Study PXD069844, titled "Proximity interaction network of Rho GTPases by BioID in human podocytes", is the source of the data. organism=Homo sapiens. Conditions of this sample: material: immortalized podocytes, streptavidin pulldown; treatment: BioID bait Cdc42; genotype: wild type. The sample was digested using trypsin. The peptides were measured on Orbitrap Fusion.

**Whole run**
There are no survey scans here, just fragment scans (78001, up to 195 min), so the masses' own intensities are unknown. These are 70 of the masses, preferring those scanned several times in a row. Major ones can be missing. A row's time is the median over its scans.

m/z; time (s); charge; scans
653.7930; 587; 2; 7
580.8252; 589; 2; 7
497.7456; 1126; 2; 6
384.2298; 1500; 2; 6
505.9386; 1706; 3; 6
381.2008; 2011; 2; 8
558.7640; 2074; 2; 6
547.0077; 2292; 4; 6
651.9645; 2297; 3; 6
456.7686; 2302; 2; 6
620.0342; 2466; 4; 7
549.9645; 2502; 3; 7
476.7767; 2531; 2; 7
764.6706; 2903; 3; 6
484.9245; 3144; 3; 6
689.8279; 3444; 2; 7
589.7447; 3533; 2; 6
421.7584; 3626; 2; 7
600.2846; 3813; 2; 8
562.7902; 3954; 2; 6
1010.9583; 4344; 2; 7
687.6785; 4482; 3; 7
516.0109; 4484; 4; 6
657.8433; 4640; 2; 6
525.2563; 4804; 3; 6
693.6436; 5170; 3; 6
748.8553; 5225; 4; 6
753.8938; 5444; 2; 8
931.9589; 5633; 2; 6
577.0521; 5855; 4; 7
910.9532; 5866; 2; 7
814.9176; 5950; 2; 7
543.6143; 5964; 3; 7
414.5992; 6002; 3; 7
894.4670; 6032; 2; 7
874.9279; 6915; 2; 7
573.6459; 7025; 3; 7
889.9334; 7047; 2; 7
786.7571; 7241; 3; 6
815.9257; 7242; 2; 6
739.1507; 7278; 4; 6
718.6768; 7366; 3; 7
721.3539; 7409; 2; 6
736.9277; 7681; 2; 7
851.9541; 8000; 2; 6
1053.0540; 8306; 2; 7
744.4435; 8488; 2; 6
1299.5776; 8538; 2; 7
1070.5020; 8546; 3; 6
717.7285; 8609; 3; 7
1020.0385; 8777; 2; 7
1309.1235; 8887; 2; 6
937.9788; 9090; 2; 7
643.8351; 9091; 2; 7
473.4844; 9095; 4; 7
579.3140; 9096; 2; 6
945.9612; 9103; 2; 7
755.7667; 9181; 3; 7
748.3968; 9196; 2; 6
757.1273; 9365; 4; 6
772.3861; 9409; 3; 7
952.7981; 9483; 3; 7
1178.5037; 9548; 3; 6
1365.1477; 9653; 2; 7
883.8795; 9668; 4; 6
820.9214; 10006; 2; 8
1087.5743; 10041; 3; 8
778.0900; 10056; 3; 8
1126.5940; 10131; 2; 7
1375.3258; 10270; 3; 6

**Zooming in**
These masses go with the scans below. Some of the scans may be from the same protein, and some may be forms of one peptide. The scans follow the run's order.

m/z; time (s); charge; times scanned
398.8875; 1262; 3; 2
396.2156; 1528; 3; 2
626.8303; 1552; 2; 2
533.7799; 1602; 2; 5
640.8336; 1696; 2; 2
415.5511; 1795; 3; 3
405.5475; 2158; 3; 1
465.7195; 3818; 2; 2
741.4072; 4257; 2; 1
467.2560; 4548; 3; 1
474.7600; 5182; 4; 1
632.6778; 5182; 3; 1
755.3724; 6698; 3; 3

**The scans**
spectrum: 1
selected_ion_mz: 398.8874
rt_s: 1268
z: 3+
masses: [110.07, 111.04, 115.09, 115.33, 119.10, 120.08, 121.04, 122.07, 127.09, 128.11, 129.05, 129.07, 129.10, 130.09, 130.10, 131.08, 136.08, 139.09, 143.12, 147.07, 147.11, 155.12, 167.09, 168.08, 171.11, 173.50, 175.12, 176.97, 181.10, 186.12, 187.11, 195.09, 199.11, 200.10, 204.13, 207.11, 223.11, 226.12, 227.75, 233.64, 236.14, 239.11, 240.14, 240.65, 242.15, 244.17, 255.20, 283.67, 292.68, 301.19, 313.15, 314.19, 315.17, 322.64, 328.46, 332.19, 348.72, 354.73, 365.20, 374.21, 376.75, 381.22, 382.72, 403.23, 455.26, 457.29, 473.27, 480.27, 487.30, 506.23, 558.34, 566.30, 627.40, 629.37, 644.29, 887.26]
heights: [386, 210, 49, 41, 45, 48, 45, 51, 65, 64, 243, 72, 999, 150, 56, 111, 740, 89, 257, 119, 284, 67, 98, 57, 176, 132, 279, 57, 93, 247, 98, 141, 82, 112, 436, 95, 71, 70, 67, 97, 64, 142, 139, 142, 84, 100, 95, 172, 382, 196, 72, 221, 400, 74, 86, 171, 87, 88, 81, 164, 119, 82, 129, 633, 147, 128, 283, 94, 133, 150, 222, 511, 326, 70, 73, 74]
Putative peptide: KGKDSLYAQGK, secure, 99%
Protein: Large ribosomal subunit protein eL42 (RPL36A, P83881)
Marked peaks: 129.10 = y1-H2O; 130.09 = y1-NH3; 136.08 = immonium Y; 147.11 = y1; 186.12 = b2; 187.11 = y2-NH3; 204.13 = y2; 314.19 = y3-H2O; 315.17 = y3-NH3; 332.19 = y3; 403.23 = y4; 566.30 = y5; 629.37 = b6

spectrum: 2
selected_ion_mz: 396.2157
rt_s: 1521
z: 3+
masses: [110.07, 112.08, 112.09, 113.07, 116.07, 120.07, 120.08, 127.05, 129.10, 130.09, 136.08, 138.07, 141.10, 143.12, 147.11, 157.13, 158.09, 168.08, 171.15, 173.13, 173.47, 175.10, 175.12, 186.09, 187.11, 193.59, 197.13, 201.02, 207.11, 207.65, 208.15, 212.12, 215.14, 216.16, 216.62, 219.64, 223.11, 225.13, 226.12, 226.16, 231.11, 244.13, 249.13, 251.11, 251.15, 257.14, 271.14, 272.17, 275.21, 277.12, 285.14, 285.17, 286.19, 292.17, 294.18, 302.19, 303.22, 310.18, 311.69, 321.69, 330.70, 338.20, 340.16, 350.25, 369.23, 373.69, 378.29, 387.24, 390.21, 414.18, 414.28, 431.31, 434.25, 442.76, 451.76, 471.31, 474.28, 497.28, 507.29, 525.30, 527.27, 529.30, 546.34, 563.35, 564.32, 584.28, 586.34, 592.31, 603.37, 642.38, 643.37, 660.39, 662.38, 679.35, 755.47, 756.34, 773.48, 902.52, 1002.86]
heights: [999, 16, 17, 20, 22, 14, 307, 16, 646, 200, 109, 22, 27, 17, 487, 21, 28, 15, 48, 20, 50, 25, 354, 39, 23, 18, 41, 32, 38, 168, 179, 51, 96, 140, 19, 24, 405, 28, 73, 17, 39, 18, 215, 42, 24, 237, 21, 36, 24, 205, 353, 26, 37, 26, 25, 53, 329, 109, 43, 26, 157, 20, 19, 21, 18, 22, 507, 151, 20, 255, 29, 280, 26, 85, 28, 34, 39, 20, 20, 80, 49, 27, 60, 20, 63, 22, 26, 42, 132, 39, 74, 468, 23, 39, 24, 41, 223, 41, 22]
Putative peptide: HFELGGDKKR, secure, 99%
Protein: Large ribosomal subunit protein eL42 (RPL36A, P83881) (or a close relative)
Marked peaks: 110.07 = immonium H; 112.09 = immonium R-NH3; 120.08 = immonium F; 158.09 = y1-NH3; 175.12 = y1; 207.65 = y3-NH3 2+; 216.16 = y3 2+; 244.13 = int(DK); 249.13 = int(FE-CO); 257.14 = a2; 277.12 = int(FE); 285.14 = b2; 286.19 = y2-NH3; 302.19 = y5 2+; 303.22 = y2; 321.69 = y6-H2O 2+; 330.70 = y6 2+; 387.24 = y7 2+; 390.21 = precursor-H2O 3+; 414.18 = b3; 414.28 = y3-NH3; 431.31 = y3; 442.76 = y8-H2O 2+; 451.76 = y8 2+; 525.30 = y9 2+; 527.27 = b4; 546.34 = y4; 584.28 = b5; 586.34 = y5-NH3; 603.37 = y5; 642.38 = y6-H2O; 643.37 = y6-NH3; 660.39 = y6; 755.47 = y7-H2O; 756.34 = b7; 773.48 = y7; 902.52 = y8

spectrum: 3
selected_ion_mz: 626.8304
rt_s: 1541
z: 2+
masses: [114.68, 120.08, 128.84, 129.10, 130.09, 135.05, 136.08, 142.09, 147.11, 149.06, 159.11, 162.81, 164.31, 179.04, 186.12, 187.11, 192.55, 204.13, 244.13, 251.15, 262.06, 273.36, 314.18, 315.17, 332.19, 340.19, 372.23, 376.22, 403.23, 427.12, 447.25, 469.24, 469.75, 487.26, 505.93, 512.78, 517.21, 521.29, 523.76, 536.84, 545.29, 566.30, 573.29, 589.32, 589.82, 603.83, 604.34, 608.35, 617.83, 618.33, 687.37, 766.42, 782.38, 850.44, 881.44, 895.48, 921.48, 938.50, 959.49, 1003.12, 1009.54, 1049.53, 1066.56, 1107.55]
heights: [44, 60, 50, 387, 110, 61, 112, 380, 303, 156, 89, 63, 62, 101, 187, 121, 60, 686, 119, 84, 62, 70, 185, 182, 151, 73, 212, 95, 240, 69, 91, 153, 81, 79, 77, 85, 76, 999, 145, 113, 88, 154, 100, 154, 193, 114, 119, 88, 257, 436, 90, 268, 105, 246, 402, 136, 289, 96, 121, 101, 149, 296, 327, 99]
Relative to scan 1, the neutral mass is about 58.01 Da heavier. The peaks in common include that scan's y1, y2, y3, y4 and y5. Shifted by that mass: that scan's b2 to 244.13, b6 to 687.37.
Putative peptide: K[Carboxymethyl]GKDSLYAQGK, favoured, 75%
Protein: Large ribosomal subunit protein eL42 (RPL36A, P83881), if the peptide is right
Marked peaks: 129.10 = y1-H2O; 130.09 = y1-NH3; 136.08 = immonium Y; 147.11 = y1; 159.11 = a1; 186.12 = y2-H2O; 187.11 = y2-NH3; 204.13 = y2; 244.13 = b2; 314.18 = y3-H2O; 315.17 = y3-NH3; 332.19 = y3; 340.19 = y6 2+; 372.23 = b3; 403.23 = y4; 469.24 = b4-H2O; 487.26 = b4; 566.30 = y5; 617.83 = precursor-H2O 2+; 618.33 = precursor-NH3 2+; 687.37 = b6; 766.42 = y7; 850.44 = b7; 881.44 = y8; 921.48 = b8; 1009.54 = y9; 1049.53 = b9; 1066.56 = y10

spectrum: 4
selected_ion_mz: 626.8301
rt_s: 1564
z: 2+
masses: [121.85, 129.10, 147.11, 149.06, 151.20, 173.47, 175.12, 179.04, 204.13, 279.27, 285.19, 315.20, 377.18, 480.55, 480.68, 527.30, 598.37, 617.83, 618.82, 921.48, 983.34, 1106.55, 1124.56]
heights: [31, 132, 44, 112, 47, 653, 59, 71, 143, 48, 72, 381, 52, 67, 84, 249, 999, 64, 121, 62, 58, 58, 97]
Putative peptide: KGK[Carboxymethyl]DSLYAQGK, outside chance, 35%
Protein: Large ribosomal subunit protein eL42 (RPL36A, P83881), if the peptide is right
Marked peaks: 129.10 = y1-H2O; 147.11 = y1; 204.13 = y2; 617.83 = precursor-H2O 2+; 921.48 = b8; 1106.55 = b10; 1124.56 = y10

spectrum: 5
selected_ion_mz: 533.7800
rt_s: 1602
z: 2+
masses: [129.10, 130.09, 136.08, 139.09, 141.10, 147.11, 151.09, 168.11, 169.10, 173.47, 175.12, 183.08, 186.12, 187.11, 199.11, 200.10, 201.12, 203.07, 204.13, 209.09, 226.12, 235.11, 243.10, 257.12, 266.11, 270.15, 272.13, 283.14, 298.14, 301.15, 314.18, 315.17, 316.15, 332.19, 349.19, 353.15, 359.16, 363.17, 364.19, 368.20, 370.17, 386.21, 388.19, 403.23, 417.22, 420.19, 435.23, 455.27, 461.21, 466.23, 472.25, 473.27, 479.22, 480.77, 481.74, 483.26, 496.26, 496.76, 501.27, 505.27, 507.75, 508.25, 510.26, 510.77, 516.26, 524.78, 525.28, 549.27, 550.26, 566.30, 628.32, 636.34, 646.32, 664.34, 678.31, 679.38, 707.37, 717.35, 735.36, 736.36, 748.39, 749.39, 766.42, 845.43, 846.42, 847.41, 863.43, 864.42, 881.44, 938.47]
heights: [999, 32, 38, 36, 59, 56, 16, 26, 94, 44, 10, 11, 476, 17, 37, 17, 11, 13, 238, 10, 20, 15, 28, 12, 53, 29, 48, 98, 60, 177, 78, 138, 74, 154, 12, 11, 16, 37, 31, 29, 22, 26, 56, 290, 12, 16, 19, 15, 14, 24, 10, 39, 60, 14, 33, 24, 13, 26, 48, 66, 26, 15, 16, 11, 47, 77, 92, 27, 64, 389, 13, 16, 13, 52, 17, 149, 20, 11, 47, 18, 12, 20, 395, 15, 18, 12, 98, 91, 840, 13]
Against scan 1, the neutral mass is about 128.09 Da lighter. The peaks in common include that scan's y1, y2, y3, y4 and y5. Shifted by that mass: that scan's b6 to 501.27 (b5 here).
Putative peptide: GKDSLYAQGK, secure, 99%
Protein: Large ribosomal subunit protein eL42 (RPL36A, P83881)
Marked peaks: 129.10 = y1-H2O; 130.09 = y1-NH3; 136.08 = immonium Y; 147.11 = y1; 168.11 = b2-H2O; 169.10 = b2-NH3; 186.12 = b2; 187.11 = y2-NH3; 200.10 = int(AQ); 201.12 = int(SL); 203.07 = int(DS); 204.13 = y2; 235.11 = int(YA); 257.12 = int(AQG); 283.14 = b3-H2O; 298.14 = int(DSL-H2O); 301.15 = b3; 314.18 = y3-H2O; 315.17 = y3-NH3; 316.15 = int(DSL); 332.19 = y3; 363.17 = int(YAQ); 364.19 = int(SLY); 370.17 = b4-H2O; 386.21 = y4-NH3; 388.19 = b4; 403.23 = y4; 420.19 = int(YAQG); 435.23 = int(SLYA); 473.27 = a5; 479.22 = int(DSLY); 483.26 = b5-H2O; 496.26 = y9-H2O 2+; 496.76 = y9-NH3 2+; 501.27 = b5; 505.27 = y9 2+; 524.78 = precursor-H2O 2+; 525.28 = precursor-H2O 2+ 13C; 549.27 = y5-NH3; 566.30 = y5; 636.34 = a6; 646.32 = b6-H2O; 664.34 = b6; 679.38 = y6; 707.37 = a7; 735.36 = b7; 749.39 = y7-NH3; 766.42 = y7; 863.43 = b8; 864.42 = y8-NH3; 881.44 = y8

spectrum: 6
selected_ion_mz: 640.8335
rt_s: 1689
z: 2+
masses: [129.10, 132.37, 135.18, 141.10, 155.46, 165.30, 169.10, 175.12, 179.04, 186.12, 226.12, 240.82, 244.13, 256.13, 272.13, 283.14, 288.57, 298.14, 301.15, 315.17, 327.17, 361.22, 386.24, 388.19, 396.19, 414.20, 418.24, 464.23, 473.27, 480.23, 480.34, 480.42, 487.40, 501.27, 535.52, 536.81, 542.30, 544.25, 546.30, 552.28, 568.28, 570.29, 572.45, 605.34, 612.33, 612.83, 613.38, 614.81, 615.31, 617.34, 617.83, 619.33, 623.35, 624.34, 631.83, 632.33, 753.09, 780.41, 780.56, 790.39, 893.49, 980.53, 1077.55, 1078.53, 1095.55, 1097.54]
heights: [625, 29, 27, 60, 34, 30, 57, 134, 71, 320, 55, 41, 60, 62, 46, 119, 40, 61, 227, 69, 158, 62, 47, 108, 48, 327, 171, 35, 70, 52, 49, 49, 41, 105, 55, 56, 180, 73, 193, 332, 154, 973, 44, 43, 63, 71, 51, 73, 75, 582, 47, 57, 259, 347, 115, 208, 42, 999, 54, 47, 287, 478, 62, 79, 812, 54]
Against scan 5, this peptide measures about 214.11 Da heavier. The peaks in common include that scan's b2, b3, b4 and b5. Moved by the same mass: that scan's y1 to 361.22 (y2 here), y2 to 418.24 (y3 here), y3 to 546.30 (y4 here), y4 to 617.34 (y5 here), y5 to 780.41 (y6 here).
Putative peptide: GKDSLYAQGK[Carboxymethyl]R, favoured, 75%
Protein: Large ribosomal subunit protein eL42 (RPL36A, P83881), if the peptide is right
Marked peaks: 169.10 = b2-NH3; 175.12 = y1; 186.12 = b2; 244.13 = int(KD); 283.14 = b3-H2O; 301.15 = b3; 361.22 = y2; 388.19 = b4; 418.24 = y3; 473.27 = a5; 501.27 = b5; 546.30 = y4; 612.33 = y10 2+; 612.83 = y10 2+ 13C; 617.34 = y5; 631.83 = precursor-H2O 2+; 632.33 = precursor-NH3 2+; 780.41 = y6; 893.49 = y7; 980.53 = y8; 1077.55 = y9-H2O; 1078.53 = y9-NH3; 1095.55 = y9

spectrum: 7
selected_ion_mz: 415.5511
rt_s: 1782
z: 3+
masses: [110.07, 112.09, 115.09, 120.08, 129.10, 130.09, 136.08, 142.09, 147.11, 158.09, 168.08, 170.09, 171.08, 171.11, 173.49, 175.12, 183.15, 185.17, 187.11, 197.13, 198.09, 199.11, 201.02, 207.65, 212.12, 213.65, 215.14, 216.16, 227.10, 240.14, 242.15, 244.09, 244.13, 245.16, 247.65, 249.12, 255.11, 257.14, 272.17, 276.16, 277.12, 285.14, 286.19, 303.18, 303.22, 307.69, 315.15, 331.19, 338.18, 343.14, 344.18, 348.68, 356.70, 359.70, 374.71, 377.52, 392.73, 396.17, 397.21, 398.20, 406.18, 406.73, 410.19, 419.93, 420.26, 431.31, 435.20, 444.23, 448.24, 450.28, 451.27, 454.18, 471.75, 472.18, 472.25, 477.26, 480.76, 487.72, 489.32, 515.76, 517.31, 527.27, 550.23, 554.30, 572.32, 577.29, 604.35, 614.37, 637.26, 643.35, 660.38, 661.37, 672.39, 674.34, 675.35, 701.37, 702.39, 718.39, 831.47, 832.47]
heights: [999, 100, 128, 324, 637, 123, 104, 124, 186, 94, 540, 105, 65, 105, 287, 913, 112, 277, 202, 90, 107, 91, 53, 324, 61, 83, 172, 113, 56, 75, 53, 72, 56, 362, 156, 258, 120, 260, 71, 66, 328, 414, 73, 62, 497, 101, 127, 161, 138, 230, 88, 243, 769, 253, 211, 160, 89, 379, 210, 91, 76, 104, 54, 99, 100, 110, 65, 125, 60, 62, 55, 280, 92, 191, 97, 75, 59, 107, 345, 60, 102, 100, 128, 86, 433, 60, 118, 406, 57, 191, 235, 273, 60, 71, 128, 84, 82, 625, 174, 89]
Against scan 2, this peptide measures about 58.01 Da heavier. Shared peaks include that scan's b2, b4, y1 and y2. Moved by the same mass, divided by the ion's charge: scan 2's y3 to 489.32, y3 2+ to 245.16, y4 to 604.35, y5 to 661.37, y5 2+ to 331.19.
Putative peptide: HFELGGDK[Carboxymethyl]KR, favoured, 75%
Protein: Large ribosomal subunit protein eL42 (RPL36A, P83881) (or a close relative), if the peptide is right
Marked peaks: 110.07 = immonium H; 112.09 = immonium R-NH3; 120.08 = immonium F; 158.09 = y1-NH3; 175.12 = y1; 245.16 = y3 2+; 257.14 = a2; 285.14 = b2; 286.19 = y2-NH3; 303.22 = y2; 331.19 = y5 2+; 359.70 = y6 2+; 396.17 = b3-H2O; 471.75 = y8-H2O 2+; 472.25 = y8-NH3 2+; 480.76 = y8 2+; 489.32 = y3; 527.27 = b4; 554.30 = y9 2+; 604.35 = y4; 643.35 = y5-H2O; 661.37 = y5; 701.37 = y6-NH3; 718.39 = y6; 831.47 = y7

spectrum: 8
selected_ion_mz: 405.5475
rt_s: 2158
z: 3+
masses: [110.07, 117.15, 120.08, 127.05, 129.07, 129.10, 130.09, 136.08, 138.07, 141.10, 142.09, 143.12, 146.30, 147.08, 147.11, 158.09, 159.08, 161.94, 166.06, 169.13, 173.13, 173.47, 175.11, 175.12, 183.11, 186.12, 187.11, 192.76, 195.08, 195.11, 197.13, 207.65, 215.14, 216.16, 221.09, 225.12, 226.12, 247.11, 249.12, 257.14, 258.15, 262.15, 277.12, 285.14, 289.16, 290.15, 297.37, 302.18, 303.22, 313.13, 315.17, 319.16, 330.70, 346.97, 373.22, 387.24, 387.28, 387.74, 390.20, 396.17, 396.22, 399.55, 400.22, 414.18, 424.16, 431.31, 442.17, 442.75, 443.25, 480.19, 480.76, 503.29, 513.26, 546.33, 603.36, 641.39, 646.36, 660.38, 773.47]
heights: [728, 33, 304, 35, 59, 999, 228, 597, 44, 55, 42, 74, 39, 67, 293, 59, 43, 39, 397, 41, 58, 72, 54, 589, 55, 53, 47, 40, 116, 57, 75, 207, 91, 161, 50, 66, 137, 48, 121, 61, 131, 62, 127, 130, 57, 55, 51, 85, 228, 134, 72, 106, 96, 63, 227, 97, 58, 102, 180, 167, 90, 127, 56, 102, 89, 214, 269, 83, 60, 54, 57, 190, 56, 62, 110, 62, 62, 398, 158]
Compared with scan 2, this peptide measures about 28.00 Da heavier. Shared peaks include scan 2's y3 2+, y4, y5, y5 2+, y6, y6 2+, y7 and y7 2+. Moved by the same mass: that scan's b2 to 313.13, b3 to 442.17.
Putative peptide: [Formyl]-HFELGGDKKR, probable, 90%
Protein: Large ribosomal subunit protein eL42 (RPL36A, P83881) (or a close relative)
Marked peaks: 110.07 = immonium H; 120.08 = immonium F; 138.07 = a1; 158.09 = y1-NH3; 166.06 = b1; 175.12 = y1; 207.65 = y3-NH3 2+; 216.16 = y3 2+; 249.12 = int(FE-CO); 277.12 = int(FE); 285.14 = a2; 302.18 = y5 2+; 303.22 = y2; 313.13 = b2; 330.70 = y6 2+; 387.24 = y7 2+; 390.20 = int(FEL); 399.55 = precursor-H2O 3+; 414.18 = a3; 424.16 = b3-H2O; 431.31 = y3; 442.17 = b3; 442.75 = y8-H2O 2+; 443.25 = y8-NH3 2+; 546.33 = y4; 603.36 = y5; 660.38 = y6; 773.47 = y7

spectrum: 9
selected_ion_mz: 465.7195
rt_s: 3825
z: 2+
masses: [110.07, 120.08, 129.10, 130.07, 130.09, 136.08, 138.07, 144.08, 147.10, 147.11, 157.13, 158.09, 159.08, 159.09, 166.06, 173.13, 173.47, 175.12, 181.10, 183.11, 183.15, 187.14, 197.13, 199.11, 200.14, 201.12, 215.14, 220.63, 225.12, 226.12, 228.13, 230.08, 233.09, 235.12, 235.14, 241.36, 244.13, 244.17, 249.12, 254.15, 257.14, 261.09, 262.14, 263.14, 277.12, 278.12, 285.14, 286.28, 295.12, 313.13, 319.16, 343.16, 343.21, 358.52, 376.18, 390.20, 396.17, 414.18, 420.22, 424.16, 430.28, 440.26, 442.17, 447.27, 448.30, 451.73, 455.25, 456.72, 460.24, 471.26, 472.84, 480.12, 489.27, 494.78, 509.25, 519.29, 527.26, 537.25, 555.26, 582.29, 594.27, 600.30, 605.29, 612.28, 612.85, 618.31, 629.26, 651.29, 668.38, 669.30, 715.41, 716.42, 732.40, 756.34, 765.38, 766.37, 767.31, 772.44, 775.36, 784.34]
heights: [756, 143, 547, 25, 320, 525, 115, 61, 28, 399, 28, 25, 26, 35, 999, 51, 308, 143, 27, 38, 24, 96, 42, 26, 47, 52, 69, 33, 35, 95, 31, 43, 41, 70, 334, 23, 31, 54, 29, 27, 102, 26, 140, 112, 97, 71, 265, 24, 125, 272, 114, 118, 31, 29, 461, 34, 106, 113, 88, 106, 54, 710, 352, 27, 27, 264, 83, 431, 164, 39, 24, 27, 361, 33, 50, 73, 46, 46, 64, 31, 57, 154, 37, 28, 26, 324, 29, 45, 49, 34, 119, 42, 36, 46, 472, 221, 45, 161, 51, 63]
Compared with scan 8, the neutral mass is about 284.20 Da lighter. Shared peaks include scan 8's b1, b2 and b3. Moved by the same mass: that scan's y3 to 147.11 (y1 here), y4 to 262.14 (y2 here), y5 to 319.16 (y3 here), y6 to 376.18 (y4 here), y7 to 489.27 (y5 here).
Putative peptide: [Formyl]-HFELGGDK, probable, 90%
Protein: Large ribosomal subunit protein eL42 (RPL36A, P83881) (or a close relative)
Marked peaks: 110.07 = immonium H; 120.08 = immonium F; 129.10 = y1-H2O; 130.09 = y1-NH3; 138.07 = a1; 147.11 = y1; 166.06 = b1; 228.13 = int(LGG); 230.08 = int(GGD); 244.13 = y2-H2O; 249.12 = int(FE-CO); 262.14 = y2; 277.12 = int(FE); 285.14 = a2; 295.12 = b2-H2O; 313.13 = b2; 319.16 = y3; 343.16 = int(LGGD); 376.18 = y4; 390.20 = int(FEL); 414.18 = a3; 424.16 = b3-H2O; 442.17 = b3; 456.72 = precursor-H2O 2+; 471.26 = y5-H2O; 489.27 = y5; 527.26 = a4; 537.25 = b4-H2O; 555.26 = b4; 594.27 = b5-H2O; 600.30 = y6-H2O; 612.28 = b5; 618.31 = y6; 651.29 = b6-H2O; 669.30 = b6; 756.34 = a7; 765.38 = y7; 784.34 = b7

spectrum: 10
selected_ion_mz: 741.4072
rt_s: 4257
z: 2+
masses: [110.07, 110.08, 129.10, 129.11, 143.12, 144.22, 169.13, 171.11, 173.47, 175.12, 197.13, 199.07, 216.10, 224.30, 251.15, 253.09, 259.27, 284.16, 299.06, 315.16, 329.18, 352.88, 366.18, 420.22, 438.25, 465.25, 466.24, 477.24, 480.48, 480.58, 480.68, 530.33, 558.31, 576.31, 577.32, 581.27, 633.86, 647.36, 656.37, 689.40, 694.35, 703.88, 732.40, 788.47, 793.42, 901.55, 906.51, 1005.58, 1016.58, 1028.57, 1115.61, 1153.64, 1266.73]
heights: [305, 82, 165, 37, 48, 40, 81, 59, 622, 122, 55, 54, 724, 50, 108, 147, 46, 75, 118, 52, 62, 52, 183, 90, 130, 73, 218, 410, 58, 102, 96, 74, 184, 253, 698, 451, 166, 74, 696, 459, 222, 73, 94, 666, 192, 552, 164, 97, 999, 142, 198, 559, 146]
Putative peptide: SQIHDIVLVGGSTR, secure, 99%
Protein: Heat shock cognate 71 kDa protein (HSPA8, P11142)
Marked peaks: 110.07 = immonium H; 175.12 = y1; 199.07 = b2-NH3; 216.10 = b2; 251.15 = int(IH); 253.09 = int(HD); 329.18 = b3; 366.18 = int(IHD); 420.22 = y4; 438.25 = a4; 465.25 = int(HDIV); 466.24 = b4; 477.24 = y5; 576.31 = y6; 577.32 = y11 2+; 581.27 = b5; 633.86 = y12 2+; 689.40 = y7; 694.35 = b6; 732.40 = precursor-H2O 2+; 788.47 = y8; 793.42 = b7; 901.55 = y9; 906.51 = b8; 1005.58 = b9; 1016.58 = y10; 1153.64 = y11; 1266.73 = y12

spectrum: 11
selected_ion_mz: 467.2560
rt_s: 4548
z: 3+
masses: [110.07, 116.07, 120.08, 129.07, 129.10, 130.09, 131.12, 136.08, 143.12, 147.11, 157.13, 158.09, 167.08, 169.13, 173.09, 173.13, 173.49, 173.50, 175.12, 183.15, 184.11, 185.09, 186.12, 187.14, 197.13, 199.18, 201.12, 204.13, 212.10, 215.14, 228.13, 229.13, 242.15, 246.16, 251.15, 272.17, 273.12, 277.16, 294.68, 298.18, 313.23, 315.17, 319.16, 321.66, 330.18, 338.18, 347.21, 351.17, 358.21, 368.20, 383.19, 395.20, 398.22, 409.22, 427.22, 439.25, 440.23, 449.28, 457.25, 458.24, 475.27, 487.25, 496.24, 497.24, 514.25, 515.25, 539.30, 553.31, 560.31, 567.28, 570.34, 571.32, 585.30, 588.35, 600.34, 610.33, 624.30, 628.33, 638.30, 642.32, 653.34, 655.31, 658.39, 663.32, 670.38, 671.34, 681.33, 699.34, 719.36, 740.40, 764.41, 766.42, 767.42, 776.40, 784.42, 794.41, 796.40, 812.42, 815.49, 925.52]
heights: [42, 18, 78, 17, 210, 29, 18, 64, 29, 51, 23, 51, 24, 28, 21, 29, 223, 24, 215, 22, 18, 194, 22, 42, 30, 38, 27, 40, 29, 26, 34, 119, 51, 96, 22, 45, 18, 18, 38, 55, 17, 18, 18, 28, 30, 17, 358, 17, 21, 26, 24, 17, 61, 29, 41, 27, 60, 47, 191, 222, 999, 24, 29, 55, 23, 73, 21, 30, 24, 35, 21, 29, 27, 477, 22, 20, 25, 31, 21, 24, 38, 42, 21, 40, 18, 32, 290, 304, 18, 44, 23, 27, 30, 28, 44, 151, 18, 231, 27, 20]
Putative peptide: DVK[Carboxymethyl]PSNILVNSR, uncertain, 40%
Protein: Dual specificity mitogen-activated protein kinase kinase 2 (MAP2K2, P36507) (or a close relative), if the peptide is right
Marked peaks: 158.09 = y1-NH3; 167.08 = int(PS-H2O); 175.12 = y1; 185.09 = int(PS); 228.13 = int(NI); 229.13 = y4-H2O 2+; 294.68 = y5 2+; 315.17 = int(SNI); 383.19 = b3-H2O; 457.25 = y4-H2O; 458.24 = y4-NH3; 475.27 = y4; 567.28 = b5-H2O; 570.34 = y5-H2O; 571.32 = y5-NH3; 585.30 = b5; 588.35 = y5; 671.34 = a6; 681.33 = b6-H2O; 699.34 = b6; 784.42 = a7; 794.41 = b7-H2O; 812.42 = b7; 815.49 = y7; 925.52 = b8

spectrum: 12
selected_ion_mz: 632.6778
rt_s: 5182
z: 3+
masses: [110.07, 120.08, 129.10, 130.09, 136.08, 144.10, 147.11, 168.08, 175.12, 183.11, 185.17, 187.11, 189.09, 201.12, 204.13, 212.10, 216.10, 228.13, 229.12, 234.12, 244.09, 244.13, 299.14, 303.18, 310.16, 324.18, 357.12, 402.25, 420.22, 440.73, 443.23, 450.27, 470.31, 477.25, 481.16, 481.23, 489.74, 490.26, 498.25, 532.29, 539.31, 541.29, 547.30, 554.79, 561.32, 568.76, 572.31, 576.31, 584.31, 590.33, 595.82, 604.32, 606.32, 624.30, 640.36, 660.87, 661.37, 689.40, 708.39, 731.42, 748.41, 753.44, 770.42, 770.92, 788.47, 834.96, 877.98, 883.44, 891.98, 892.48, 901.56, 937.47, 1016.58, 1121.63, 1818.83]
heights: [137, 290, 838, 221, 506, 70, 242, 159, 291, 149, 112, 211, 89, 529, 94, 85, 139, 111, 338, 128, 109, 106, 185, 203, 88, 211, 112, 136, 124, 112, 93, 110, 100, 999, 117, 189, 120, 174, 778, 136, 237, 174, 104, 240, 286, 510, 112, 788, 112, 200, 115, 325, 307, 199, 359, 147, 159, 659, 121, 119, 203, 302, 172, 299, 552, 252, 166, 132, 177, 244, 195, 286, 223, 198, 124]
Putative peptide: no peptide assigned

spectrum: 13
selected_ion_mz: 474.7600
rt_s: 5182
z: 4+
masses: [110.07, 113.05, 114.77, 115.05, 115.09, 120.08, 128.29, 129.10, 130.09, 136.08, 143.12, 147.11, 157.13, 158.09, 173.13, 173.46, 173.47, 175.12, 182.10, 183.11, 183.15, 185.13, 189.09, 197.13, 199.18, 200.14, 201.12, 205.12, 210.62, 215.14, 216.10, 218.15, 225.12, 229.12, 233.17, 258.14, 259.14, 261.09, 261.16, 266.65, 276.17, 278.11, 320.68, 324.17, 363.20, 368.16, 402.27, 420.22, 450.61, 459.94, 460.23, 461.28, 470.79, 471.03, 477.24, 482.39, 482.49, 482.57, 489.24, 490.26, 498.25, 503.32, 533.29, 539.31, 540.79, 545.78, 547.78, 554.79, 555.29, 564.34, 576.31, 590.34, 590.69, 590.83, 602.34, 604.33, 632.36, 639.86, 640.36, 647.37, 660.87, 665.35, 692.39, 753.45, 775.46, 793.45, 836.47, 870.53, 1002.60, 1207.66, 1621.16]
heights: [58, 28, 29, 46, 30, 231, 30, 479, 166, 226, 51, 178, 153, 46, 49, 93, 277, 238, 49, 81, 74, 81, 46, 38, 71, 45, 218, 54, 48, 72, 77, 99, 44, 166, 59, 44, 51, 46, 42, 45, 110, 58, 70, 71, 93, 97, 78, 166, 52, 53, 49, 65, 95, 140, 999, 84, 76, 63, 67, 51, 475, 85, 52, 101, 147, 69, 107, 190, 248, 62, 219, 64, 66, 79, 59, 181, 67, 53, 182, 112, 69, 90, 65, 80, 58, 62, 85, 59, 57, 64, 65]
Against scan 10, this peptide measures about 414.21 Da heavier. Shared peaks include that scan's y1, y4, y5 and y6. Shifted by that mass: scan 10's b7 to 1207.66 (b10 here).
Putative peptide: LDK[Carboxymethyl]SQIHDIVLVGGSTR, favoured, 65%
Protein: Heat shock cognate 71 kDa protein (HSPA8, P11142), if the peptide is right
Marked peaks: 110.07 = immonium H; 158.09 = y1-NH3; 175.12 = y1; 182.10 = y3 2+; 201.12 = a2; 210.62 = y4 2+; 229.12 = b2; 259.14 = y2-NH3; 276.17 = y2; 363.20 = y3; 420.22 = y4; 477.24 = y5; 489.24 = b8-H2O 2+; 498.25 = b8 2+; 545.78 = b9-H2O 2+; 554.79 = b9 2+; 555.29 = b9 2+ 13C; 576.31 = y6; 604.33 = b10 2+; 660.87 = b11 2+; 1207.66 = b10

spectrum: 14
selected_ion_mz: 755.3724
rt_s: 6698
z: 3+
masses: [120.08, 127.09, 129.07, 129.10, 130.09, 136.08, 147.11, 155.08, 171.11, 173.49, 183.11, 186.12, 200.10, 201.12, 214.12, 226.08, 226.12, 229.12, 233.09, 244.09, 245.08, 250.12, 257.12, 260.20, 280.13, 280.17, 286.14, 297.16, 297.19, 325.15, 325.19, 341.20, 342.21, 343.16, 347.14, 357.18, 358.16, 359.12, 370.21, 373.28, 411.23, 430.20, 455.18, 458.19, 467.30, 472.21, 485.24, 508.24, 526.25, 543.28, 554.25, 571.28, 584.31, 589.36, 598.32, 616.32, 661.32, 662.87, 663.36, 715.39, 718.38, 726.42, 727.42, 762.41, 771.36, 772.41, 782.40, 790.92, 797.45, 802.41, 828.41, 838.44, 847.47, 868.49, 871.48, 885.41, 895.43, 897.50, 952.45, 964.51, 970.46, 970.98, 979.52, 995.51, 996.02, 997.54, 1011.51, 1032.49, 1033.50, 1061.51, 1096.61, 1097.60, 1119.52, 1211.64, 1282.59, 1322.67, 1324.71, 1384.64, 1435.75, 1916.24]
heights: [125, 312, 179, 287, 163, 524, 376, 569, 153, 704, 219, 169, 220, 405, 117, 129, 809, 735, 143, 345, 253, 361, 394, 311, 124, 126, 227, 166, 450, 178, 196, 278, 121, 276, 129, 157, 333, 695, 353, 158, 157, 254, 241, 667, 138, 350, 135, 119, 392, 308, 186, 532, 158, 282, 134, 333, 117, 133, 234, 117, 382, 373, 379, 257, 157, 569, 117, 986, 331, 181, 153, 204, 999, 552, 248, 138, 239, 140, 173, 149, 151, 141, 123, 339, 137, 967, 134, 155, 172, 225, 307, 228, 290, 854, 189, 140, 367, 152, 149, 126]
Putative peptide: GPAVGIDLGTTYSC[Carboxymethyl]VGVFQHGK, secure, 99%
Protein: Heat shock cognate 71 kDa protein (HSPA8, P11142)
Marked peaks: 120.08 = immonium F; 127.09 = a2; 129.10 = y1-H2O; 130.09 = y1-NH3; 136.08 = immonium Y; 147.11 = y1; 155.08 = b2; 186.12 = y2-H2O; 226.12 = b3; 286.14 = int(GID); 297.19 = a4; 325.19 = b4; 341.20 = y3; 508.24 = y9-NH3 2+; 616.32 = y5; 715.39 = y6; 762.41 = b9-H2O; 771.36 = y14 2+; 772.41 = y7; 871.48 = y8; 885.41 = y16 2+; 964.51 = b11-H2O; 970.46 = y18 2+; 1032.49 = y9; 1033.50 = y9 13C; 1119.52 = y10; 1282.59 = y11

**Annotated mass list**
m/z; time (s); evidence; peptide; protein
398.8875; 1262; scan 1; KGKDSLYAQGK; RPL36A
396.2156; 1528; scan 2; HFELGGDKKR; RPL36A (or a close relative)
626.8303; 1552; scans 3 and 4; K[Carboxymethyl]GKDSLYAQGK (uncertain); RPL36A, if the peptide is right
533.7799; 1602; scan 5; GKDSLYAQGK; RPL36A
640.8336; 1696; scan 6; GKDSLYAQGK[Carboxymethyl]R (uncertain); RPL36A, if the peptide is right
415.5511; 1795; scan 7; HFELGGDK[Carboxymethyl]KR (uncertain); RPL36A (or a close relative), if the peptide is right
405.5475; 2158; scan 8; [Formyl]-HFELGGDKKR; RPL36A (or a close relative)
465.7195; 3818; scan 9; [Formyl]-HFELGGDK; RPL36A (or a close relative)
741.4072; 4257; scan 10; SQIHDIVLVGGSTR; HSPA8
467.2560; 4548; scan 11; DVK[Carboxymethyl]PSNILVNSR (only a guess); MAP2K2 (or a close relative), if the peptide is right
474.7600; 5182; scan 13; LDK[Carboxymethyl]SQIHDIVLVGGSTR (uncertain); HSPA8, if the peptide is right
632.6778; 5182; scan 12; no label; -
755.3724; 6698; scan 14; GPAVGIDLGTTYSC[Carboxymethyl]VGVFQHGK; HSPA8

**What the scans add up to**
- Scans 1, 2, 5, 8 and 9: 4 peptides of Large ribosomal subunit protein eL42 (RPL36A, P83881). These scans cover residues 28-38 and 90-99 of its 106 residues. 2 of the peptides could also come from a close relative. Scans 3, 4, 6 and 7 may belong here too.
- Scans 10 and 14: 2 peptides of Heat shock cognate 71 kDa protein (HSPA8, P11142). These scans cover residues 4-25 and 329-342 of its 646 residues. Scan 13 may belong here too.